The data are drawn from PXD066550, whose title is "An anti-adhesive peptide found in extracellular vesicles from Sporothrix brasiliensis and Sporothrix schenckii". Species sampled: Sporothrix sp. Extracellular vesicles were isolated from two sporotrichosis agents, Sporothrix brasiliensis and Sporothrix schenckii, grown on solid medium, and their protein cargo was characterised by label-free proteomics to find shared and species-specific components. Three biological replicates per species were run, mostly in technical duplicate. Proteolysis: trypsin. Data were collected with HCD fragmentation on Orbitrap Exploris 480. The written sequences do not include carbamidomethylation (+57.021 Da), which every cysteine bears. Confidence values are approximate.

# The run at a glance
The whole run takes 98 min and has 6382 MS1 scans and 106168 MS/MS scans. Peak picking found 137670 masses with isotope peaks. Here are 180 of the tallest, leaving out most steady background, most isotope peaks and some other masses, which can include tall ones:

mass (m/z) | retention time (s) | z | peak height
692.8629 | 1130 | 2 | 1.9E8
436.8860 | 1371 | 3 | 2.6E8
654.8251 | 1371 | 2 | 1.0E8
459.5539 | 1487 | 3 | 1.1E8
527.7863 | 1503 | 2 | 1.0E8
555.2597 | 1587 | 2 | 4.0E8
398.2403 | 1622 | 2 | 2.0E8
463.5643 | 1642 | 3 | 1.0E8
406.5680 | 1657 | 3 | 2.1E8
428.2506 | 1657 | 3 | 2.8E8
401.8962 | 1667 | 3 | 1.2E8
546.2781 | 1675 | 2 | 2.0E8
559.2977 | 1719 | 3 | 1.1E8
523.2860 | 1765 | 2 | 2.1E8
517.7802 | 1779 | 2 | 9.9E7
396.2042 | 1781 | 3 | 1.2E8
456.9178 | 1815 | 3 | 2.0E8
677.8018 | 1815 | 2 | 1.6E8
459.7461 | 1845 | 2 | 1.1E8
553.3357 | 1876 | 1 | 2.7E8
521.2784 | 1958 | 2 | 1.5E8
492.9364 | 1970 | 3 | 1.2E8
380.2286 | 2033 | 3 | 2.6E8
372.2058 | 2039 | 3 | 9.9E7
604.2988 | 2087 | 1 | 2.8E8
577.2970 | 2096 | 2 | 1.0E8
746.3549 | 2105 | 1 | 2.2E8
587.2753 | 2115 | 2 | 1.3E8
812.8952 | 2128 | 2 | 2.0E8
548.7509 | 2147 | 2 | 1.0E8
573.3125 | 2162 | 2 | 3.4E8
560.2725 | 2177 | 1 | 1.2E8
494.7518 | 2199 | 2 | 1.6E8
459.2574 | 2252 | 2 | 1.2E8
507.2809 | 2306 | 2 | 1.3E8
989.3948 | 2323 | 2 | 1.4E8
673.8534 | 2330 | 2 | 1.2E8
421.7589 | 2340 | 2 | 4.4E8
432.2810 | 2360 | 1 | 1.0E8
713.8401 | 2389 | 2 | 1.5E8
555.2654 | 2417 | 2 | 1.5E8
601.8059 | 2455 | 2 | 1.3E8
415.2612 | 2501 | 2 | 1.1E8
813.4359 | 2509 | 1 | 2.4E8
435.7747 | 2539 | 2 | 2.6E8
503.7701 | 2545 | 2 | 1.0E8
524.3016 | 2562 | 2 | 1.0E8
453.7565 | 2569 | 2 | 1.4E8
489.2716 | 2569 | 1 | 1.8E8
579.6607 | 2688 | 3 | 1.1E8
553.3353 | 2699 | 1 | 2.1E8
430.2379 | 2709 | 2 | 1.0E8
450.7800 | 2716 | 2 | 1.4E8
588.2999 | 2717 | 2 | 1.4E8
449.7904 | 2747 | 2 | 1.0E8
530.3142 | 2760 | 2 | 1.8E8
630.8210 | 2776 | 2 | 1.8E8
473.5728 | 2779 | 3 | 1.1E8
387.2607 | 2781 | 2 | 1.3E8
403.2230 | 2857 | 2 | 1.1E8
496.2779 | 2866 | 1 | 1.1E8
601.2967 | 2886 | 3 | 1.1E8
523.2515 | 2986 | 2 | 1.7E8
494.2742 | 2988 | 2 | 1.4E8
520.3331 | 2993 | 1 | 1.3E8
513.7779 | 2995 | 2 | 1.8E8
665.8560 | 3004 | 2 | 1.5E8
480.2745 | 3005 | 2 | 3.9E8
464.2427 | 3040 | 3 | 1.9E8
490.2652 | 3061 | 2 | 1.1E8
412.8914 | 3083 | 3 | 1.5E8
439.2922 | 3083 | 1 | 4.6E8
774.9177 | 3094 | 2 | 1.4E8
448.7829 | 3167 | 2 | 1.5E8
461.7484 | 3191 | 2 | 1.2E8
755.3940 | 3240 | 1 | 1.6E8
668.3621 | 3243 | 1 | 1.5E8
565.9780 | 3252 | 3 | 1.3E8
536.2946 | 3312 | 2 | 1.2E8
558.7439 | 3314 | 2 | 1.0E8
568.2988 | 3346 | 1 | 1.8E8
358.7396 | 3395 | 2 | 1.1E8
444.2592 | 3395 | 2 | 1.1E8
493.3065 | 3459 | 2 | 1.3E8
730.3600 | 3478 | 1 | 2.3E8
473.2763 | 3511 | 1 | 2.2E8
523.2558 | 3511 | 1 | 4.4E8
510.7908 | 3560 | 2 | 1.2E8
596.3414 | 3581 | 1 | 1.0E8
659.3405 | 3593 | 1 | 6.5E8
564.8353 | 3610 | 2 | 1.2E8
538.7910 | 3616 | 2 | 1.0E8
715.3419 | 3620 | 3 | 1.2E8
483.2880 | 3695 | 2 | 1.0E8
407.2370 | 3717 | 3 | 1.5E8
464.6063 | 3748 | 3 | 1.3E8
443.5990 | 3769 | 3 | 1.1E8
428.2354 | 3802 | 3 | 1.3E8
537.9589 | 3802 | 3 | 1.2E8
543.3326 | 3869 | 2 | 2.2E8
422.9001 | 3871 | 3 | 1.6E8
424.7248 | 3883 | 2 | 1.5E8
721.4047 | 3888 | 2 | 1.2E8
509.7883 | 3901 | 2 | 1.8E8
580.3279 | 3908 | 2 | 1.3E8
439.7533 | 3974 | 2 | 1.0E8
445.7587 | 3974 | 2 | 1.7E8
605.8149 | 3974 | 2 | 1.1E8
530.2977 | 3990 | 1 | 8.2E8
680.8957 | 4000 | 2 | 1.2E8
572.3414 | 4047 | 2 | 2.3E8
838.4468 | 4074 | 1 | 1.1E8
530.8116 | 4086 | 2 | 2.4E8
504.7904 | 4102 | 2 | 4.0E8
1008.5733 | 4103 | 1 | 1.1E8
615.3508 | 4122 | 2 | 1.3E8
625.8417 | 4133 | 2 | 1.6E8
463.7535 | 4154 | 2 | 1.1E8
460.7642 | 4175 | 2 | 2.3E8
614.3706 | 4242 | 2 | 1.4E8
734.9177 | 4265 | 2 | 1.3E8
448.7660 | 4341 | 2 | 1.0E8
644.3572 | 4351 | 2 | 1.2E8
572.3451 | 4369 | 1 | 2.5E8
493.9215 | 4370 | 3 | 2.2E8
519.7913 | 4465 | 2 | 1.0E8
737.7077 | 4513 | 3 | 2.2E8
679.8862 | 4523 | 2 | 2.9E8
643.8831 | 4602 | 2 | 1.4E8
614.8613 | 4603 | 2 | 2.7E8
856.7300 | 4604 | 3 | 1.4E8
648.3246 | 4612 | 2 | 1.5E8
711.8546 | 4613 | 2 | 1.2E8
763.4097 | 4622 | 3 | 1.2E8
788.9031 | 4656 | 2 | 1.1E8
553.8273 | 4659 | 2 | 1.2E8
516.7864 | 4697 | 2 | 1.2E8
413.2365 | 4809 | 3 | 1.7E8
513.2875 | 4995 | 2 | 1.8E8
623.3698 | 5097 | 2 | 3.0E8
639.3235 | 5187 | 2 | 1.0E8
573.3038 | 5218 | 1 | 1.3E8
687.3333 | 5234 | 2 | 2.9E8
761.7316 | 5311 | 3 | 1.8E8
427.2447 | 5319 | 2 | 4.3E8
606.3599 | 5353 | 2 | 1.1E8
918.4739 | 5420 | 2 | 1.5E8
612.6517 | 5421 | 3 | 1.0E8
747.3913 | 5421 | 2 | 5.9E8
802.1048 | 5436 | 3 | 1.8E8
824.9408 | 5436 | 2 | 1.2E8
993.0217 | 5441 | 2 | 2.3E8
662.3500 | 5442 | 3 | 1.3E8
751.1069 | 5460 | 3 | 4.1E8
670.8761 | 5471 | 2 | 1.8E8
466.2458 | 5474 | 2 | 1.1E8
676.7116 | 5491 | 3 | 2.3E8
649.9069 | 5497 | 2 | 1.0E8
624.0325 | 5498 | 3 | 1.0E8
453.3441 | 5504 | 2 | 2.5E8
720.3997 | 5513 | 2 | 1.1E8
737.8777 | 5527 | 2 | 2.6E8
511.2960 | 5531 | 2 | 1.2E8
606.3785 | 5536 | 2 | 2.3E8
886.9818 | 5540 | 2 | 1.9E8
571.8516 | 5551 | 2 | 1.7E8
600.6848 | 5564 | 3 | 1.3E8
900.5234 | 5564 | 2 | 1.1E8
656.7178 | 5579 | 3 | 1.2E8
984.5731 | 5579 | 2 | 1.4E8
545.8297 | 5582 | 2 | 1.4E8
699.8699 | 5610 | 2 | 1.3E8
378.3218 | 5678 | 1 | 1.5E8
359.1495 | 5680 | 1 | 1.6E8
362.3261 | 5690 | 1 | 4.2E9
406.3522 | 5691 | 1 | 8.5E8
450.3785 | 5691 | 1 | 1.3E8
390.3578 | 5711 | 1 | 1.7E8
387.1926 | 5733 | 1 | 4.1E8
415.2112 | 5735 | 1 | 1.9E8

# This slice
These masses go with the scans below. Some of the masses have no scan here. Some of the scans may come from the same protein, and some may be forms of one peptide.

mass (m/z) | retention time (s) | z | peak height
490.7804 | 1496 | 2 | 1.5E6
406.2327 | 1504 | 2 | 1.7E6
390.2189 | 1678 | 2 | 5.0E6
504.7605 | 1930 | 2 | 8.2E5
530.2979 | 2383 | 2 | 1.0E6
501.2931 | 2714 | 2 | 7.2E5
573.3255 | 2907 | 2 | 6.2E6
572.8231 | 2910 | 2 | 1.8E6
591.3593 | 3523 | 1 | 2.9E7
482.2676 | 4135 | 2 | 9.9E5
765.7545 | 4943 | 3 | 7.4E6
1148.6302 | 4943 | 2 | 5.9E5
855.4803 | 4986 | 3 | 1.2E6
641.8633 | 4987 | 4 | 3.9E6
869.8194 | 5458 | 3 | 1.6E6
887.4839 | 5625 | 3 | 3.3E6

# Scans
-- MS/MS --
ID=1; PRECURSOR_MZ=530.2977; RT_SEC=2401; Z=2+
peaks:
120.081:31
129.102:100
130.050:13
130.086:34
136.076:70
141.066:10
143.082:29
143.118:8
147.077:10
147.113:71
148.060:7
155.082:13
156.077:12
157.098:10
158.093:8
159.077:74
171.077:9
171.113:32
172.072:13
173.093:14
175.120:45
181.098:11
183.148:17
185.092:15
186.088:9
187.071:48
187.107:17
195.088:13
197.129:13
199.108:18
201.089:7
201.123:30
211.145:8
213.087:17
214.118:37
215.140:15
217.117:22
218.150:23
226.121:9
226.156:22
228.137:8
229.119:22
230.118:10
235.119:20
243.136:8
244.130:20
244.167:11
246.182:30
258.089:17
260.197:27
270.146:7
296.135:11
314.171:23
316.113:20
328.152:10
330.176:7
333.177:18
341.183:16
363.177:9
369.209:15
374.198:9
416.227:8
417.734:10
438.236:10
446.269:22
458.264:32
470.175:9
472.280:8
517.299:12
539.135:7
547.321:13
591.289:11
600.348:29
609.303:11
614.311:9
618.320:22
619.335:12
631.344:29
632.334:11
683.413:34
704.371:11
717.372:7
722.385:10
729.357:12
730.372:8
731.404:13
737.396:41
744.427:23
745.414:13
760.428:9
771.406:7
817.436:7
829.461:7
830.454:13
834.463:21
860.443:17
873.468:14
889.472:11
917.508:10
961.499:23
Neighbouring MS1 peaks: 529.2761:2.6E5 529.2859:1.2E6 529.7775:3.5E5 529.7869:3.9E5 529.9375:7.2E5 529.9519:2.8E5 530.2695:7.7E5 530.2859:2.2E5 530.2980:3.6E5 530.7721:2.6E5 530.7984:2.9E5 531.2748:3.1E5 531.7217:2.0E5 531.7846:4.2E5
Matched peaks:
y1: 147.11
y2: 246.18
y4: 458.26
y6: 683.41
y8: 917.51
b1: 143.08
b2: 214.12
y1-18: 129.10
y1-17: 130.09
b6-18^2: 341.18
Y immonium: 136.08
Possible identities:
#1 [+43.0058]-VAYPKPDVK, 0.80
#2 something unlisted, 0.20
Protein: Mucoidy inhibitor-like protein (SEUCBS140593_008797, A0ABP0CSQ9, Sporothrix eucalyptigena), if the peptide is right

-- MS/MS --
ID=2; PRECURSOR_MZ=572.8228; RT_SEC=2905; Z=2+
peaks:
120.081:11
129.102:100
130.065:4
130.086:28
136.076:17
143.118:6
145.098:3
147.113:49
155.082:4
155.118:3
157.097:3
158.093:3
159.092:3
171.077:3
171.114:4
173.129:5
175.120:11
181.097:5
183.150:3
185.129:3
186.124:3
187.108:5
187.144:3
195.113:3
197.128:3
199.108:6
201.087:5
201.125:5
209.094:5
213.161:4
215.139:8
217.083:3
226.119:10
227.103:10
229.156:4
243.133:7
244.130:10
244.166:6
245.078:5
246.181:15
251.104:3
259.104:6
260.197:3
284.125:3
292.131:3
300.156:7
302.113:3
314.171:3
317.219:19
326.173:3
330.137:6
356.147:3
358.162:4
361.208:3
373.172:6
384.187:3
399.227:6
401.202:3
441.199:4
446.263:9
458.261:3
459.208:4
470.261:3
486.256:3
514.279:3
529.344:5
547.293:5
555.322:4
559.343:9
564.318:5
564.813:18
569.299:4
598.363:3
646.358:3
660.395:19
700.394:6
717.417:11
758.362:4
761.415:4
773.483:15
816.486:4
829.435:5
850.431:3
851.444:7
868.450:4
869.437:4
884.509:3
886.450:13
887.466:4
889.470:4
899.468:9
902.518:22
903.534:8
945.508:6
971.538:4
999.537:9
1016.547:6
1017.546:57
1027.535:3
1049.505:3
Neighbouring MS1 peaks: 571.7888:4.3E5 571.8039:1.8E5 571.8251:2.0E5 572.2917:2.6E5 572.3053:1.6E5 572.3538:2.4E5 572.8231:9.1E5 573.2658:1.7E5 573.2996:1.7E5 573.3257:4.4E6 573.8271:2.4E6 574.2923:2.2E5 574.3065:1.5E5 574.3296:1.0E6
Matched peaks:
y1: 147.11
y2: 246.18
y3: 361.21
y4: 547.29
y5: 646.36
y8: 945.51
y9: 1016.55
b6: 598.36
b8: 899.47
y1-18: 129.10
y1-17: 130.09
y2-17: 229.16
parent-17^2: 564.32
W immonium: 159.09
Possible identities:
#1 KAGEIVWDVK, 0.99
Protein: Mucoidy inhibitor-like protein (SEUCBS140593_008797, A0ABP0CSQ9, Sporothrix eucalyptigena)

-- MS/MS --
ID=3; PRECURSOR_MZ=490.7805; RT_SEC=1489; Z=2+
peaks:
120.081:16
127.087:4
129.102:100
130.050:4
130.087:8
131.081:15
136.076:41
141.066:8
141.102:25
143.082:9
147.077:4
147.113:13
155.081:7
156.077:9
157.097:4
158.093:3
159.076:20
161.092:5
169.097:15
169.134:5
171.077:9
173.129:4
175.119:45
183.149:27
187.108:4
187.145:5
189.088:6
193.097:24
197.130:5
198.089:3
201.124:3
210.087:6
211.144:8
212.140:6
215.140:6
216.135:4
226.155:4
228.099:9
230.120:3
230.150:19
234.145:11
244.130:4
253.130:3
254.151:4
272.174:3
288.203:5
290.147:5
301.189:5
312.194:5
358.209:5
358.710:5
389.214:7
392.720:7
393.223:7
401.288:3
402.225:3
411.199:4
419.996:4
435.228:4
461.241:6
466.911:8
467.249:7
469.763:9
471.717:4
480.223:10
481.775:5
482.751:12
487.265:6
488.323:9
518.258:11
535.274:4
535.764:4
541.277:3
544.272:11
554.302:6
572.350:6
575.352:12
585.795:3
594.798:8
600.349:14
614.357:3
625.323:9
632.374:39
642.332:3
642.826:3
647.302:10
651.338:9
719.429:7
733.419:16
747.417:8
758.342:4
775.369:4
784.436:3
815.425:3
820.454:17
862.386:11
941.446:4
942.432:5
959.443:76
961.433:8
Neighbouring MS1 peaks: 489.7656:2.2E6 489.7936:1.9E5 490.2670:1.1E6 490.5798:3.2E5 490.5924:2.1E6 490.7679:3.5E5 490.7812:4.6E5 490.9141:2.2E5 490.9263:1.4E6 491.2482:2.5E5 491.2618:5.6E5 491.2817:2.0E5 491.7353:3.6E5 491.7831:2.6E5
Matched peaks:
y1: 147.11
y2: 234.15
b5: 487.27
b6: 600.35
b7: 747.42
y1-18: 129.10
y1-17: 130.09
y2-18: 216.14
a6: 572.35
parent-18^2: 481.78
F immonium: 120.08
Possible identities:
#1 RATTGLFSK, 0.70
#2 something unlisted, 0.30
Protein: a variant or close relative of Mucoidy inhibitor-like protein (SEUCBS140593_008797, A0ABP0CSQ9, Sporothrix eucalyptigena), if the peptide is right

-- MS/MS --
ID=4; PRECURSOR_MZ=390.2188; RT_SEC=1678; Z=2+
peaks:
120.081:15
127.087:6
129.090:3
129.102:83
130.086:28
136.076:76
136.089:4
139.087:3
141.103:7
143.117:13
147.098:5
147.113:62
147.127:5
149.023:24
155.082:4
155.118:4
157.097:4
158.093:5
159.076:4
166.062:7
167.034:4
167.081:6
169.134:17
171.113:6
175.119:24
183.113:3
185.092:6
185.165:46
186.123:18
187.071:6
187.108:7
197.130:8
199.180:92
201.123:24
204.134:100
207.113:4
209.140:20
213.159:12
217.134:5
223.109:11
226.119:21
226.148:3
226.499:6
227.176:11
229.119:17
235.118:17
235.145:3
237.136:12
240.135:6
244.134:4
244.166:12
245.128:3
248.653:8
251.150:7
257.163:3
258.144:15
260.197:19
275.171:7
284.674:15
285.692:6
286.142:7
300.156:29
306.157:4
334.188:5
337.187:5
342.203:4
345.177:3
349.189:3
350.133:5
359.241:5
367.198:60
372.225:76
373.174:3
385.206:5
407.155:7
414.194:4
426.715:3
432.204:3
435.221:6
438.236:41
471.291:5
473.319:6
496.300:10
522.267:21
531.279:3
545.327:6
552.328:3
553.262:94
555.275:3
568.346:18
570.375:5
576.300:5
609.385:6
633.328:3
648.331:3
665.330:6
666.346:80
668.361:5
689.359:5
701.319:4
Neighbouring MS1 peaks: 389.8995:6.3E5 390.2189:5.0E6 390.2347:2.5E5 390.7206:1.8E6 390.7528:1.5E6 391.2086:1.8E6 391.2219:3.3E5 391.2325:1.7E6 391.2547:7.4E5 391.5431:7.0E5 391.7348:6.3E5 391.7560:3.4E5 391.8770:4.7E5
Matched peaks:
y1: 147.11
y2: 204.13
y3: 367.20
y4: 438.24
y5: 553.26
y6: 666.35
b2: 227.18
b3: 342.20
b5: 576.30
b6: 633.33
y1-18: 129.10
y1-17: 130.09
y2-18: 186.12
y2-17: 187.11
y3-18: 349.19
y6-18: 648.33
a2: 199.18
internal DA-28: 159.08
internal DA: 187.07
internal LD-28: 201.12
internal LD: 229.12
internal LDA: 300.16
internal DAY: 350.13
internal DAYG: 407.16
Y immonium: 136.08
Possible identities:
#1 ILDAYGK, 0.99
Protein: Mucoidy inhibitor-like protein (SEUCBS140593_008797, A0ABP0CSQ9, Sporothrix eucalyptigena)

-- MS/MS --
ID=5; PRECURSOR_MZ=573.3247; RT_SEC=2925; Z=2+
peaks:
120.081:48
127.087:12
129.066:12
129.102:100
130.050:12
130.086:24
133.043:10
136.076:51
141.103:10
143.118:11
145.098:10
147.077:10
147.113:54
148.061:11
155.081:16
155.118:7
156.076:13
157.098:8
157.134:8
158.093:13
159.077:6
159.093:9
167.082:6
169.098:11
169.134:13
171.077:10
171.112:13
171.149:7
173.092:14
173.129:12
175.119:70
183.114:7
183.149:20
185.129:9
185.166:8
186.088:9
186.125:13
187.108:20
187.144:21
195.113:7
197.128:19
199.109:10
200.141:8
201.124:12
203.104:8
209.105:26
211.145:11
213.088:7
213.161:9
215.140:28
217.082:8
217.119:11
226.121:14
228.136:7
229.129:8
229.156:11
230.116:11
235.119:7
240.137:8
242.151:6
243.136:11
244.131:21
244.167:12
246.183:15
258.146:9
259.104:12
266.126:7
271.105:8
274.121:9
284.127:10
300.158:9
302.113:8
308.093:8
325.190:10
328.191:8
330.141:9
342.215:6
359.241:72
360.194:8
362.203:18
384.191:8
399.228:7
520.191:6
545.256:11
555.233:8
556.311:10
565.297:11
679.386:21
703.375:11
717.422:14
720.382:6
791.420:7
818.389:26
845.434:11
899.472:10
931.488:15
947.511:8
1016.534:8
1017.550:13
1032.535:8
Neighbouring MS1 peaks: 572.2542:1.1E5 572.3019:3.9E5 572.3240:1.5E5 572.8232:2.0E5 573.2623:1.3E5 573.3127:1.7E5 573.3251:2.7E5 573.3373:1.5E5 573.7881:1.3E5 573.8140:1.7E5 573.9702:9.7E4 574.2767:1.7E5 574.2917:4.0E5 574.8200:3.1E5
Matched peaks:
y1: 147.11
y2: 246.18
y9: 1016.53
b2: 200.14
b8: 899.47
y1-18: 129.10
y1-17: 130.09
y2-17: 229.16
b2-17: 183.11
b3-17: 240.14
W immonium: 159.09
Possible identities:
#1 KAGEIVWDVK selected as M+1, 0.50
#2 something unlisted, 0.50
Protein: Mucoidy inhibitor-like protein (SEUCBS140593_008797, A0ABP0CSQ9, Sporothrix eucalyptigena), if the peptide is right

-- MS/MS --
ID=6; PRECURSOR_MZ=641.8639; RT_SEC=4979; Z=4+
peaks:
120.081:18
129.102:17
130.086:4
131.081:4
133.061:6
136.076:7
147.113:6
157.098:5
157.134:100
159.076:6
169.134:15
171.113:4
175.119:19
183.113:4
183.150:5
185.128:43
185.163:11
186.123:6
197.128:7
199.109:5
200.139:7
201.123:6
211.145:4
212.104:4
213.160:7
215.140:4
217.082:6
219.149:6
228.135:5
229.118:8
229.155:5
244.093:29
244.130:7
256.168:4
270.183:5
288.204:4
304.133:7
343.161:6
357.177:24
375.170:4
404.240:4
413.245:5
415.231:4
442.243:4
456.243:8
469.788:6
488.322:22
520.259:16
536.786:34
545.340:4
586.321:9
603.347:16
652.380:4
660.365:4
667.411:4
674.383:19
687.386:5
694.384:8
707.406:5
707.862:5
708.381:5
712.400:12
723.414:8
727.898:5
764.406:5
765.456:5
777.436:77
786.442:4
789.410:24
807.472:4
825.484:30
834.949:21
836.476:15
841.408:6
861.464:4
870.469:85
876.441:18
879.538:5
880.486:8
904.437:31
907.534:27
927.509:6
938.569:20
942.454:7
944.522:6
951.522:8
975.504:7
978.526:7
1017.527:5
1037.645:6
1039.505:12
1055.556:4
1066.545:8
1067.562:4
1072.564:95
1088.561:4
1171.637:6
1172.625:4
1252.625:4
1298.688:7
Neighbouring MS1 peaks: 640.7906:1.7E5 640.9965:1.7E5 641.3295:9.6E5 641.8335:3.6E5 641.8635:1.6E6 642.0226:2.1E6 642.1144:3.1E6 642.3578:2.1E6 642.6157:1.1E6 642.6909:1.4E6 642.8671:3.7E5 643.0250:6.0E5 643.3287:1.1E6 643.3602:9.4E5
Matched peaks:
y1: 175.12
y2: 288.20
y4: 545.34
y5: 660.37
y6: 789.41
y7: 876.44
y8: 975.50
y9: 1072.56
y9^2: 536.79
y10: 1171.64
y10^2: 586.32
y12^2: 707.86
y13^2: 764.41
b2: 159.08
b5: 415.23
b8: 712.40
b9: 825.48
b9^2: 413.25
b10: 938.57
b10^2: 469.79
b11: 1037.65
y3-17^2: 200.14
b3-18: 212.10
b8-18: 694.38
b9-18: 807.47
b9-18^2: 404.24
b19-17^2: 944.52
a2: 131.08
internal DQV: 343.16
internal LDQ: 357.18
internal VLDQ: 456.24
Possible identities:
#1 ASAGKPVTLLVLDQVPVSEDEKLR, 0.99
Protein: Mucoidy inhibitor-like protein (SEUCBS140593_008797, A0ABP0CSQ9, Sporothrix eucalyptigena)

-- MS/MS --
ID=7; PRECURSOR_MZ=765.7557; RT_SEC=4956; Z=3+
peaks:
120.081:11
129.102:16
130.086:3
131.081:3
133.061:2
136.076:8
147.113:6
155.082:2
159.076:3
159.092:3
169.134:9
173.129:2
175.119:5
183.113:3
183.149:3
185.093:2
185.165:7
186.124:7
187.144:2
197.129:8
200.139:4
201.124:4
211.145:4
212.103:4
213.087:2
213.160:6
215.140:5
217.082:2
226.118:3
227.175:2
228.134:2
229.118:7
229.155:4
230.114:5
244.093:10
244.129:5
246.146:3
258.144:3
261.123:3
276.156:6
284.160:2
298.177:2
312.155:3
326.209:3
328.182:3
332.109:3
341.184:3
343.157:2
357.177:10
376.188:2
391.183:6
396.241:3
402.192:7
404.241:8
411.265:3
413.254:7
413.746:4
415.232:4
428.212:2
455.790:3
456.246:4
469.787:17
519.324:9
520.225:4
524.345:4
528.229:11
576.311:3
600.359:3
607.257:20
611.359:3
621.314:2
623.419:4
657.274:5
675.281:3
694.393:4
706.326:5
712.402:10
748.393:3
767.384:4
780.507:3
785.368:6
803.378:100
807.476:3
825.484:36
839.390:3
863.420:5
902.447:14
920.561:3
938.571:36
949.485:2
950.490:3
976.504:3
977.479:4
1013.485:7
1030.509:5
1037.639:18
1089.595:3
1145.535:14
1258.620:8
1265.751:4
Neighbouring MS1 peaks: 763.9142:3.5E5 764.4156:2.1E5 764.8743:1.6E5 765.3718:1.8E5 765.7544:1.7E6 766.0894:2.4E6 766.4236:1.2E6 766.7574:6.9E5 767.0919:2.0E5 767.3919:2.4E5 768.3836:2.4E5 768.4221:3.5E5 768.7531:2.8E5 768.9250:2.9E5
Relative to scan 6, this peptide measures about 269.18 Da lighter. Shared peaks include that scan's b2, b5, b8, b9, b10, b10^2 and b11. Moved by the same mass: that scan's y4 to 276.16 (y2 here), y5 to 391.18 (y3 here), y6 to 520.23 (y4 here), y7 to 607.26 (y5 here), y8 to 706.33 (y6 here).
Matched peaks:
y1: 147.11
y2: 276.16
y3: 391.18
y4: 520.23
y5: 607.26
y6: 706.33
y7: 803.38
y7^2: 402.19
y8: 902.45
y9: 1030.51
y10: 1145.54
y11: 1258.62
b2: 159.08
b3: 230.11
b5: 415.23
b7: 611.36
b8: 712.40
b9: 825.48
b10: 938.57
b10^2: 469.79
b11: 1037.64
b11^2: 519.32
b13: 1265.75
y1-18: 129.10
y1-17: 130.09
y2-18: 258.14
y7-18: 785.37
y9-17: 1013.49
b3-18: 212.10
b8-18: 694.39
b9-18: 807.48
b9-18^2: 404.24
b10-18: 920.56
a2: 131.08
internal PV-28: 169.13
internal VT-28: 173.13
internal VT-18: 183.11
internal LV-28: 185.17
internal GK: 186.12
internal TL-28: 187.14
internal PV: 197.13
internal QV-28: 200.14
internal VT: 201.12
internal LV: 213.16
internal TL: 215.14
internal SE: 217.08
internal LL: 227.18
internal QV: 228.13
internal LD: 229.12
internal DQ: 244.09
internal PVS: 284.16
internal PVT: 298.18
internal SED: 332.11
internal LDQ: 357.18
internal VLDQ: 456.25
internal PVTLL: 524.35
internal PVSED: 528.23
internal PVTLLV: 623.42
internal PVSEDE: 657.27
Possible identities:
#1 ASAGKPVTLLVLDQVPVSEDEK, 0.99
Protein: Mucoidy inhibitor-like protein (SEUCBS140593_008797, A0ABP0CSQ9, Sporothrix eucalyptigena)

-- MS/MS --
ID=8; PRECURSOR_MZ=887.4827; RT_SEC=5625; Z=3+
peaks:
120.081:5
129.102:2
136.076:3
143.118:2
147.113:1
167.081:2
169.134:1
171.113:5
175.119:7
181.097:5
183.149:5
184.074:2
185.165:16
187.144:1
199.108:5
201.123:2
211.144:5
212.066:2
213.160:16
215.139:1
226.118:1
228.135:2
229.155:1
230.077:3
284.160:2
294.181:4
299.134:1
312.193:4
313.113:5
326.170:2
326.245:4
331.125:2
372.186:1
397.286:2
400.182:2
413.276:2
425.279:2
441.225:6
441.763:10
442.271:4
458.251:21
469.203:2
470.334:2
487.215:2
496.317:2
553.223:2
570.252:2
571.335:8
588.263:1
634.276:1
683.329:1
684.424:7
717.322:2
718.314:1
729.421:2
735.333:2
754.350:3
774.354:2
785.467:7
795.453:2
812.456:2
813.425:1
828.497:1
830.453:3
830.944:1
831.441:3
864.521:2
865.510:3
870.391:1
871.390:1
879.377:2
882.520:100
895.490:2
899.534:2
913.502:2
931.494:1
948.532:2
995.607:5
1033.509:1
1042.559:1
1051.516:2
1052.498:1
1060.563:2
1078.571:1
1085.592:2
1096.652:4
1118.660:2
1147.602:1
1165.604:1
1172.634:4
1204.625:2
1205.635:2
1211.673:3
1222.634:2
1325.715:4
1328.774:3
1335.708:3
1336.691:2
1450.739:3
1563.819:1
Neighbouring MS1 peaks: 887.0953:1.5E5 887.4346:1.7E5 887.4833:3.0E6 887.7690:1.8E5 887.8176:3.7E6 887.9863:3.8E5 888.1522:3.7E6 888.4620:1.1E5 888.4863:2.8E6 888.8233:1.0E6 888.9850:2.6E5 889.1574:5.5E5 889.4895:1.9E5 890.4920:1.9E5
Matched peaks: none made
Possible identities: unassigned

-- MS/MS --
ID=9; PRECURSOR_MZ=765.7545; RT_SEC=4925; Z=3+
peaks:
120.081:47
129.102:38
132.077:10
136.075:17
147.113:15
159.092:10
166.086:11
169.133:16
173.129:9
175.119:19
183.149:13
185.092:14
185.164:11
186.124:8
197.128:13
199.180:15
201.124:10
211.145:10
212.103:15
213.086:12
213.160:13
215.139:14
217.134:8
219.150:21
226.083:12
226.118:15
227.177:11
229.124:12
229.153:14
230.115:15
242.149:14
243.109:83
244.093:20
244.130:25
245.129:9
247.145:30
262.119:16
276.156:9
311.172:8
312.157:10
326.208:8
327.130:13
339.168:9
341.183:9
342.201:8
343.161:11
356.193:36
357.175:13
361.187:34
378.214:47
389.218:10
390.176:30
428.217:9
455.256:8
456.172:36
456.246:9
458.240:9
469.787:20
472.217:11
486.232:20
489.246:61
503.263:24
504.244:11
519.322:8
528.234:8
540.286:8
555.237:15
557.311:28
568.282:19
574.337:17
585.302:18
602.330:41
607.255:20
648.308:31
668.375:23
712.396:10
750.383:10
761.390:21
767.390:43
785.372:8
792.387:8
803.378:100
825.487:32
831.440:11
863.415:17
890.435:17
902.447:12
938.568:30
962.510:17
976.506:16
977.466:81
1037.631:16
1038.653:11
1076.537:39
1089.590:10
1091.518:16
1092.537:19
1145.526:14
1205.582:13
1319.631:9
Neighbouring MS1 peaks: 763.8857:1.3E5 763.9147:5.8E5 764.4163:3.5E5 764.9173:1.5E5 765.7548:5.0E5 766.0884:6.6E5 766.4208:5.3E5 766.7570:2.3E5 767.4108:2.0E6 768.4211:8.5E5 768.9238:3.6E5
The same precursor as scan 7. Shared peaks include that scan's b11, b11^2, y1, y2, y5, y7, y8 and y10.
Matched peaks:
y1: 147.11
y2: 276.16
y5: 607.26
y7: 803.38
y8: 902.45
y10: 1145.53
b3: 230.12
b8: 712.40
b9: 825.49
b10: 938.57
b10^2: 469.79
b11: 1037.63
b11^2: 519.32
y1-18: 129.10
y7-18: 785.37
b3-18: 212.10
Possible identities:
#1 ASAGKPVTLLVLDQVPVSEDEK, 0.99
Protein: Mucoidy inhibitor-like protein (SEUCBS140593_008797, A0ABP0CSQ9, Sporothrix eucalyptigena)

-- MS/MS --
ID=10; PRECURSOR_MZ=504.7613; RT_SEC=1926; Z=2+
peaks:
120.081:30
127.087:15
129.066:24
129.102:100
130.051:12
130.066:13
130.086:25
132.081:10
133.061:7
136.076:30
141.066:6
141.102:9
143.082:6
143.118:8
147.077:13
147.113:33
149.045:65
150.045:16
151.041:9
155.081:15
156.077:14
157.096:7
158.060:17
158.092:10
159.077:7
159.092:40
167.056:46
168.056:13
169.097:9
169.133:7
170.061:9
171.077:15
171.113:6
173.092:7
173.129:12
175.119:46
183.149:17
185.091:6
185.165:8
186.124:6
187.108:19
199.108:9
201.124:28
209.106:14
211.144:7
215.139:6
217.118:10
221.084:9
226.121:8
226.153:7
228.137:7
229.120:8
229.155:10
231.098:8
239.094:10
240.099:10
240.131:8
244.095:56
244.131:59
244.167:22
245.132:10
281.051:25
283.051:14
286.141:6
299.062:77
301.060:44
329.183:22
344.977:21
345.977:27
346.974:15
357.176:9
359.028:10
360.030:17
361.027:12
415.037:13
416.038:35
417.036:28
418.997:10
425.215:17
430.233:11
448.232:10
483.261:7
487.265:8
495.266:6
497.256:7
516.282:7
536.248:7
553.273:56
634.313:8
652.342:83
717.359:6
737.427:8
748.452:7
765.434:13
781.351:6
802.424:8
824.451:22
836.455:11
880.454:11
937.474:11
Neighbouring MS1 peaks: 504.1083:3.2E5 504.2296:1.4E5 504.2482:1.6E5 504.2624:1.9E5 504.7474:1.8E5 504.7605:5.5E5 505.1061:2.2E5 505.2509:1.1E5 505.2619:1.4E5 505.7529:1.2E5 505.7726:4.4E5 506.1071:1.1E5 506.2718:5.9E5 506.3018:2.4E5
Matched peaks:
y1: 175.12
y3: 425.22
y4: 553.27
y5: 652.34
y7: 880.45
y8: 937.47
b2: 129.07
b3: 244.10
b4: 357.18
y1-17: 158.09
y4-17: 536.25
a4: 329.18
internal GDI: 286.14
Y immonium: 136.08
Possible identities:
#1 AGDIVQSYR, 0.50
#2 AGDLVQSYR, 0.50
I/L variants: identical fragment masses.
Protein: Mitochondrial 54S ribosomal protein rml2 (RML2, A0ABP0E4K5, Sporothrix epigloea)

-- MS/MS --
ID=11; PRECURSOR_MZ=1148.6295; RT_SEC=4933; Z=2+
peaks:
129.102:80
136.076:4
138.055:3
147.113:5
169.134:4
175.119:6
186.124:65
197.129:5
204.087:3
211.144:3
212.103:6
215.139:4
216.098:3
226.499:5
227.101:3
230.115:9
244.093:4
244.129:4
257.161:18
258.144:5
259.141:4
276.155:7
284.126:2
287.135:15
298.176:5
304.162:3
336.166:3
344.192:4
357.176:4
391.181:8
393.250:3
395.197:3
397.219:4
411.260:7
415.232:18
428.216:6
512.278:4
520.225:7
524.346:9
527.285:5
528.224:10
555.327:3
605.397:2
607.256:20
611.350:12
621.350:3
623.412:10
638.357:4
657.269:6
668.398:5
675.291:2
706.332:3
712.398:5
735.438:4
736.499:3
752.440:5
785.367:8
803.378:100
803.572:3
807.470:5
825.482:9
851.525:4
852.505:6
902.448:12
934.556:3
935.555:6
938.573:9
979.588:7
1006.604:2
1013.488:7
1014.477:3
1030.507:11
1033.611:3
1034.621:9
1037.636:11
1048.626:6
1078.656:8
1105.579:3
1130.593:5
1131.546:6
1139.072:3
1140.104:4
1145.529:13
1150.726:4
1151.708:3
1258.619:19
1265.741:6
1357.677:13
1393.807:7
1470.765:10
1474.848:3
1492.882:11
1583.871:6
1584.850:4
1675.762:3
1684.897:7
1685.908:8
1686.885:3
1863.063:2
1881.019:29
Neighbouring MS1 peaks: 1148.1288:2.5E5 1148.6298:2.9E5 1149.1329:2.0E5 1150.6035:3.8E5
Matched peaks:
y1: 147.11
y2: 276.16
y3: 391.18
y4: 520.23
y5: 607.26
y6: 706.33
y7: 803.38
y8: 902.45
y9: 1030.51
y10: 1145.53
y11: 1258.62
y12: 1357.68
y13: 1470.77
y14: 1583.87
y15: 1684.90
y17: 1881.02
b3: 230.12
b4: 287.14
b5: 415.23
b6: 512.28
b7: 611.35
b8: 712.40
b9: 825.48
b10: 938.57
b11: 1037.64
b12: 1150.73
b13: 1265.74
b14: 1393.81
b15: 1492.88
y1-18: 129.10
y2-18: 258.14
y7-18: 785.37
y9-17: 1013.49
b3-18: 212.10
b5-18: 397.22
b9-18: 807.47
b15-18: 1474.85
a4: 259.14
internal PV-28: 169.13
internal GK: 186.12
internal PV: 197.13
internal TL: 215.14
internal SAG: 216.10
internal DQ: 244.09
internal AGK: 257.16
internal PVT: 298.18
internal SAGK: 344.19
internal LDQ: 357.18
internal PVTL: 411.26
internal PVTLL: 524.35
internal PVTLLV: 623.41
internal PVSEDE: 657.27
y15 isotope: 1685.91
Possible identities:
#1 ASAGKPVTLLVLDQVPVSEDEK selected as M+1, 0.99
Protein: Mucoidy inhibitor-like protein (SEUCBS140593_008797, A0ABP0CSQ9, Sporothrix eucalyptigena)

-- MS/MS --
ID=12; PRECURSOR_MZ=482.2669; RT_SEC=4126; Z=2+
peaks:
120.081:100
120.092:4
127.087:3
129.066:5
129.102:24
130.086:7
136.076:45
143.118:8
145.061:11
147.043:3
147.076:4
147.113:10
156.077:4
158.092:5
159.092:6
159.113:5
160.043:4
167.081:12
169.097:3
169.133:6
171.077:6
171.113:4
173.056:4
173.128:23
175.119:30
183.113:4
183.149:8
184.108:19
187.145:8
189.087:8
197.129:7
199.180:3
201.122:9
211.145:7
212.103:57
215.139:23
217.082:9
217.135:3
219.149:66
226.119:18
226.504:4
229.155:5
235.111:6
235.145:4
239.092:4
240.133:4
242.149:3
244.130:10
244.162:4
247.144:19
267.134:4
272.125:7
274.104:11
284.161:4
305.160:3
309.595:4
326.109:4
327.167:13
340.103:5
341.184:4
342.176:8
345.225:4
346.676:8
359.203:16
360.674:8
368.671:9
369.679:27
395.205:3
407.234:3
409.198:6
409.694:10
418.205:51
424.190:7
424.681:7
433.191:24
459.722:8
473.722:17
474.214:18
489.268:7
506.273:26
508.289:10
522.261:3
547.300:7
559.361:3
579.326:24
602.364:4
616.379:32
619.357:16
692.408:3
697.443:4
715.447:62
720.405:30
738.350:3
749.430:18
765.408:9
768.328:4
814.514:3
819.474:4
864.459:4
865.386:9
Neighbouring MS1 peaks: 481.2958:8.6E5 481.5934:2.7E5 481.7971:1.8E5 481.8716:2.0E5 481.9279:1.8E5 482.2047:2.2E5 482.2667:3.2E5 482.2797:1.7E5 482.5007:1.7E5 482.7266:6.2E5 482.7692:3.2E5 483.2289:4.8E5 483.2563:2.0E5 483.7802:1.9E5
Matched peaks:
y1: 175.12
y3: 359.20
y4: 506.27
y5: 619.36
y6: 720.41
y7: 819.47
b1: 145.06
b2: 244.13
y1-17: 158.09
y3-17: 342.18
b2-18: 226.12
b3-18: 327.17
F immonium: 120.08
Possible identities:
#1 [+43.0058]-TVTLFPSR, 0.90
Protein: Mucoidy inhibitor-like protein (SEUCBS140593_008797, A0ABP0CSQ9, Sporothrix eucalyptigena)

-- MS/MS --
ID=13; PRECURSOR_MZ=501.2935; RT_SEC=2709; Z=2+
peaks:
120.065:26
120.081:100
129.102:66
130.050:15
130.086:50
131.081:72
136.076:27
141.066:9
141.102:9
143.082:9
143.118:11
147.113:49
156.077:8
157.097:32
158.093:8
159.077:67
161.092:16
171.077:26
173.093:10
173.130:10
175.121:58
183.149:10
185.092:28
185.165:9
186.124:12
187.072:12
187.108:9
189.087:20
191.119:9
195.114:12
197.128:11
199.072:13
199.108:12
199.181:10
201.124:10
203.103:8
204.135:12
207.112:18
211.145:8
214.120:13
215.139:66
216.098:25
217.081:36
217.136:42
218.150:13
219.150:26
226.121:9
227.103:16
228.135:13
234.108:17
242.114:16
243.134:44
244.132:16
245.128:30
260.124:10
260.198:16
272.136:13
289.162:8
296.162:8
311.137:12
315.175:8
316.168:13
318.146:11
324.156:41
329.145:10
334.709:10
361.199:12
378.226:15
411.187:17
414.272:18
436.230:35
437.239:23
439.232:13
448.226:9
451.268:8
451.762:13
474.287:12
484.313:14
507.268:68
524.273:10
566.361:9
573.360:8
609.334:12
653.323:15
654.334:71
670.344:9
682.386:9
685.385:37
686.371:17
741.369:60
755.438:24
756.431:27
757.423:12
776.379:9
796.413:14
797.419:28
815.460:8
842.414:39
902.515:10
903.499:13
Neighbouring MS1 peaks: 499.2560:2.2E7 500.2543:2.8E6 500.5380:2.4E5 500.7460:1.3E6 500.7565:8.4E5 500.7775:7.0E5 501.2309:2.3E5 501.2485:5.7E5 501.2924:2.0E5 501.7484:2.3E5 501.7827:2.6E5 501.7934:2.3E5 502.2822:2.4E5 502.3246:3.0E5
Matched peaks:
y1: 147.11
y2: 218.15
y6^2: 334.71
y7: 755.44
y7^2: 378.23
y8: 902.52
y8^2: 451.76
y1-18: 129.10
y1-17: 130.09
y2-17: 201.12
b3-18: 316.17
a2: 219.15
F immonium: 120.08
Possible identities:
#1 VFSHTIVAK, 0.65
#2 something unlisted, 0.35
Protein: Mucoidy inhibitor-like protein (SEUCBS140593_008797, A0ABP0CSQ9, Sporothrix eucalyptigena), if the peptide is right

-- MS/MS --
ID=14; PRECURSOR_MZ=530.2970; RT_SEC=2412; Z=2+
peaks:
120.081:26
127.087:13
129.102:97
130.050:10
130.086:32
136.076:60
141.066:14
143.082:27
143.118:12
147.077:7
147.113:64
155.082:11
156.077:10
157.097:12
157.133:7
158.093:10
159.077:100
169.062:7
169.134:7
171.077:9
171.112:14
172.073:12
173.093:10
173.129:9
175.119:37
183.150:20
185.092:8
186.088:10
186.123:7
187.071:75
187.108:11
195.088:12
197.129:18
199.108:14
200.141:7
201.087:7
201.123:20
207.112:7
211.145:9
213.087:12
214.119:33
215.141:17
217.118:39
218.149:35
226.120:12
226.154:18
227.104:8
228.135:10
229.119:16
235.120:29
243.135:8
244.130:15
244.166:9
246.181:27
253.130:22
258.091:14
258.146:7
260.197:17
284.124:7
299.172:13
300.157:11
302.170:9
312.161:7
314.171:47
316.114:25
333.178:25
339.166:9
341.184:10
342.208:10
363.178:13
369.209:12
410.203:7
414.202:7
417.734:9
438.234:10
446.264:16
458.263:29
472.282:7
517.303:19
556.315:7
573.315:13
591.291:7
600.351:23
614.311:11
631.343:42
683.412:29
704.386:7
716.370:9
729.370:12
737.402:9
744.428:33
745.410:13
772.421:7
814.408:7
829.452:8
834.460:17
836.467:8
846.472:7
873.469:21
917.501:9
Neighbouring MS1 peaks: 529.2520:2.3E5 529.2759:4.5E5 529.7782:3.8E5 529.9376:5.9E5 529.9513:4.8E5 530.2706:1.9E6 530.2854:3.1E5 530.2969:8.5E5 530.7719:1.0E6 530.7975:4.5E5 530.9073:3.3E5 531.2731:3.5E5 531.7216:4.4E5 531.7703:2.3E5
Matched peaks:
y1: 147.11
y2: 246.18
y4: 458.26
y6: 683.41
y6^2: 342.21
y7: 846.47
y8: 917.50
b1: 143.08
b2: 214.12
b7: 814.41
y1-18: 129.10
y1-17: 130.09
y7-17: 829.45
a2: 186.12
internal KPD: 341.18
internal PKPD: 438.23
Y immonium: 136.08
Possible identities:
#1 [+43.0058]-VAYPKPDVK, 0.85
#2 something unlisted, 0.15
Protein: Mucoidy inhibitor-like protein (SEUCBS140593_008797, A0ABP0CSQ9, Sporothrix eucalyptigena)

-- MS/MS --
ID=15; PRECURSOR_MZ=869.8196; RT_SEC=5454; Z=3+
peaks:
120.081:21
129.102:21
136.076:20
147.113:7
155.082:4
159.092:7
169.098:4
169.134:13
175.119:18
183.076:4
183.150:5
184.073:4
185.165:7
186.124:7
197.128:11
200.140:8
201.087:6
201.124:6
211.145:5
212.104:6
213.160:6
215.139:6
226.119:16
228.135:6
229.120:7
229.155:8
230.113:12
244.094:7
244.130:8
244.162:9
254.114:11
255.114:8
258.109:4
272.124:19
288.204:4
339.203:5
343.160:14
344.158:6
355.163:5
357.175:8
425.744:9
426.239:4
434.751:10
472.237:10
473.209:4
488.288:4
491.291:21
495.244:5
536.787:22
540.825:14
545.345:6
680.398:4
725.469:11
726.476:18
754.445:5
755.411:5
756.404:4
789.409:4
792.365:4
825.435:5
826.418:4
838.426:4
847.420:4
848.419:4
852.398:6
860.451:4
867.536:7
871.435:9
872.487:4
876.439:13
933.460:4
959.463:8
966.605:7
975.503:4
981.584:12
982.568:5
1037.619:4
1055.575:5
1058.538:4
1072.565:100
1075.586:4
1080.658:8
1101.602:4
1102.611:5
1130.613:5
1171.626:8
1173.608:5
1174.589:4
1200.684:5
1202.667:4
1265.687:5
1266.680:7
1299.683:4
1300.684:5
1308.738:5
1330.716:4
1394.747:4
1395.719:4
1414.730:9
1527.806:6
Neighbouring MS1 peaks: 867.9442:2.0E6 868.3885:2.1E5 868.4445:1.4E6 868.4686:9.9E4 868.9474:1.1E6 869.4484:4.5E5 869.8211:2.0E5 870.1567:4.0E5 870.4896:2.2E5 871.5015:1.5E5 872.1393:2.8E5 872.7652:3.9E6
Compared with scan 6, this peptide measures about 43.01 Da heavier. The peaks in common include that scan's y2, y4, y6, y7, y8, y9, y9^2 and y10. Shifted by that mass, divided by the ion's charge: that scan's b8 to 755.41, b9^2 to 434.75, b10 to 981.58, b10^2 to 491.29, b11 to 1080.66.
Matched peaks:
y1: 175.12
y2: 288.20
y4: 545.35
y6: 789.41
y7: 876.44
y8: 975.50
y9: 1072.57
y9^2: 536.79
y10: 1171.63
y11: 1299.68
y12: 1414.73
y13: 1527.81
y19^2: 1075.59
b8: 755.41
b9^2: 434.75
b10: 981.58
b10^2: 491.29
b11: 1080.66
b11^2: 540.83
b13: 1308.74
y3-17^2: 200.14
b2-18: 184.07
b9-18^2: 425.74
b9-17^2: 426.24
internal DQV: 343.16
internal LDQ: 357.18
y11 isotope: 1300.68
Possible identities:
#1 [+43.0058]-ASAGKPVTLLVLDQVPVSEDEKLR, 0.85
#2 something unlisted, 0.15
Protein: Mucoidy inhibitor-like protein (SEUCBS140593_008797, A0ABP0CSQ9, Sporothrix eucalyptigena)

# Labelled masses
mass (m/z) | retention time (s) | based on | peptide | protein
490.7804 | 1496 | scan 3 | RATTGLFSK (uncertain) | a variant or close relative of Mucoidy inhibitor-like protein (A0ABP0CSQ9), if the peptide is right
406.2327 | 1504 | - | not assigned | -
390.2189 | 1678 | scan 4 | ILDAYGK | Mucoidy inhibitor-like protein (A0ABP0CSQ9)
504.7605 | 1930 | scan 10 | AGDIVQSYR (I or L uncertain) | RML2
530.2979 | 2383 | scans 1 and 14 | [+43.0058]-VAYPKPDVK | Mucoidy inhibitor-like protein (A0ABP0CSQ9)
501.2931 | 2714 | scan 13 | VFSHTIVAK (uncertain) | Mucoidy inhibitor-like protein (A0ABP0CSQ9), if the peptide is right
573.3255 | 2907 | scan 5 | KAGEIVWDVK selected as M+1 (uncertain) | Mucoidy inhibitor-like protein (A0ABP0CSQ9), if the peptide is right
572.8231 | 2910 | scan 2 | KAGEIVWDVK | Mucoidy inhibitor-like protein (A0ABP0CSQ9)
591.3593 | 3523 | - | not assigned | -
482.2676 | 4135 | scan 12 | [+43.0058]-TVTLFPSR | Mucoidy inhibitor-like protein (A0ABP0CSQ9)
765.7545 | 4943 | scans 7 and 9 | ASAGKPVTLLVLDQVPVSEDEK | Mucoidy inhibitor-like protein (A0ABP0CSQ9)
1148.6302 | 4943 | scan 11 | ASAGKPVTLLVLDQVPVSEDEK selected as M+1 | Mucoidy inhibitor-like protein (A0ABP0CSQ9)
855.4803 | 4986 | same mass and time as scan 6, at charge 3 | ASAGKPVTLLVLDQVPVSEDEKLR | Mucoidy inhibitor-like protein (A0ABP0CSQ9)
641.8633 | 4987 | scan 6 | ASAGKPVTLLVLDQVPVSEDEKLR | Mucoidy inhibitor-like protein (A0ABP0CSQ9)
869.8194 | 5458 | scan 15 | [+43.0058]-ASAGKPVTLLVLDQVPVSEDEKLR | Mucoidy inhibitor-like protein (A0ABP0CSQ9)
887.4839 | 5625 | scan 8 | not assigned | -

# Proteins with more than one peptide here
- Scans 2, 4, 6, 7, 9, 11, 12, 14 and 15: 6 peptides of Mucoidy inhibitor-like protein (SEUCBS140593_008797, A0ABP0CSQ9, Sporothrix eucalyptigena). These scans cover residues 18-25, 148-154, 694-702, 728-751 and 807-816 of its 842 residues. Scans 1, 3, 5 and 13 may belong here too.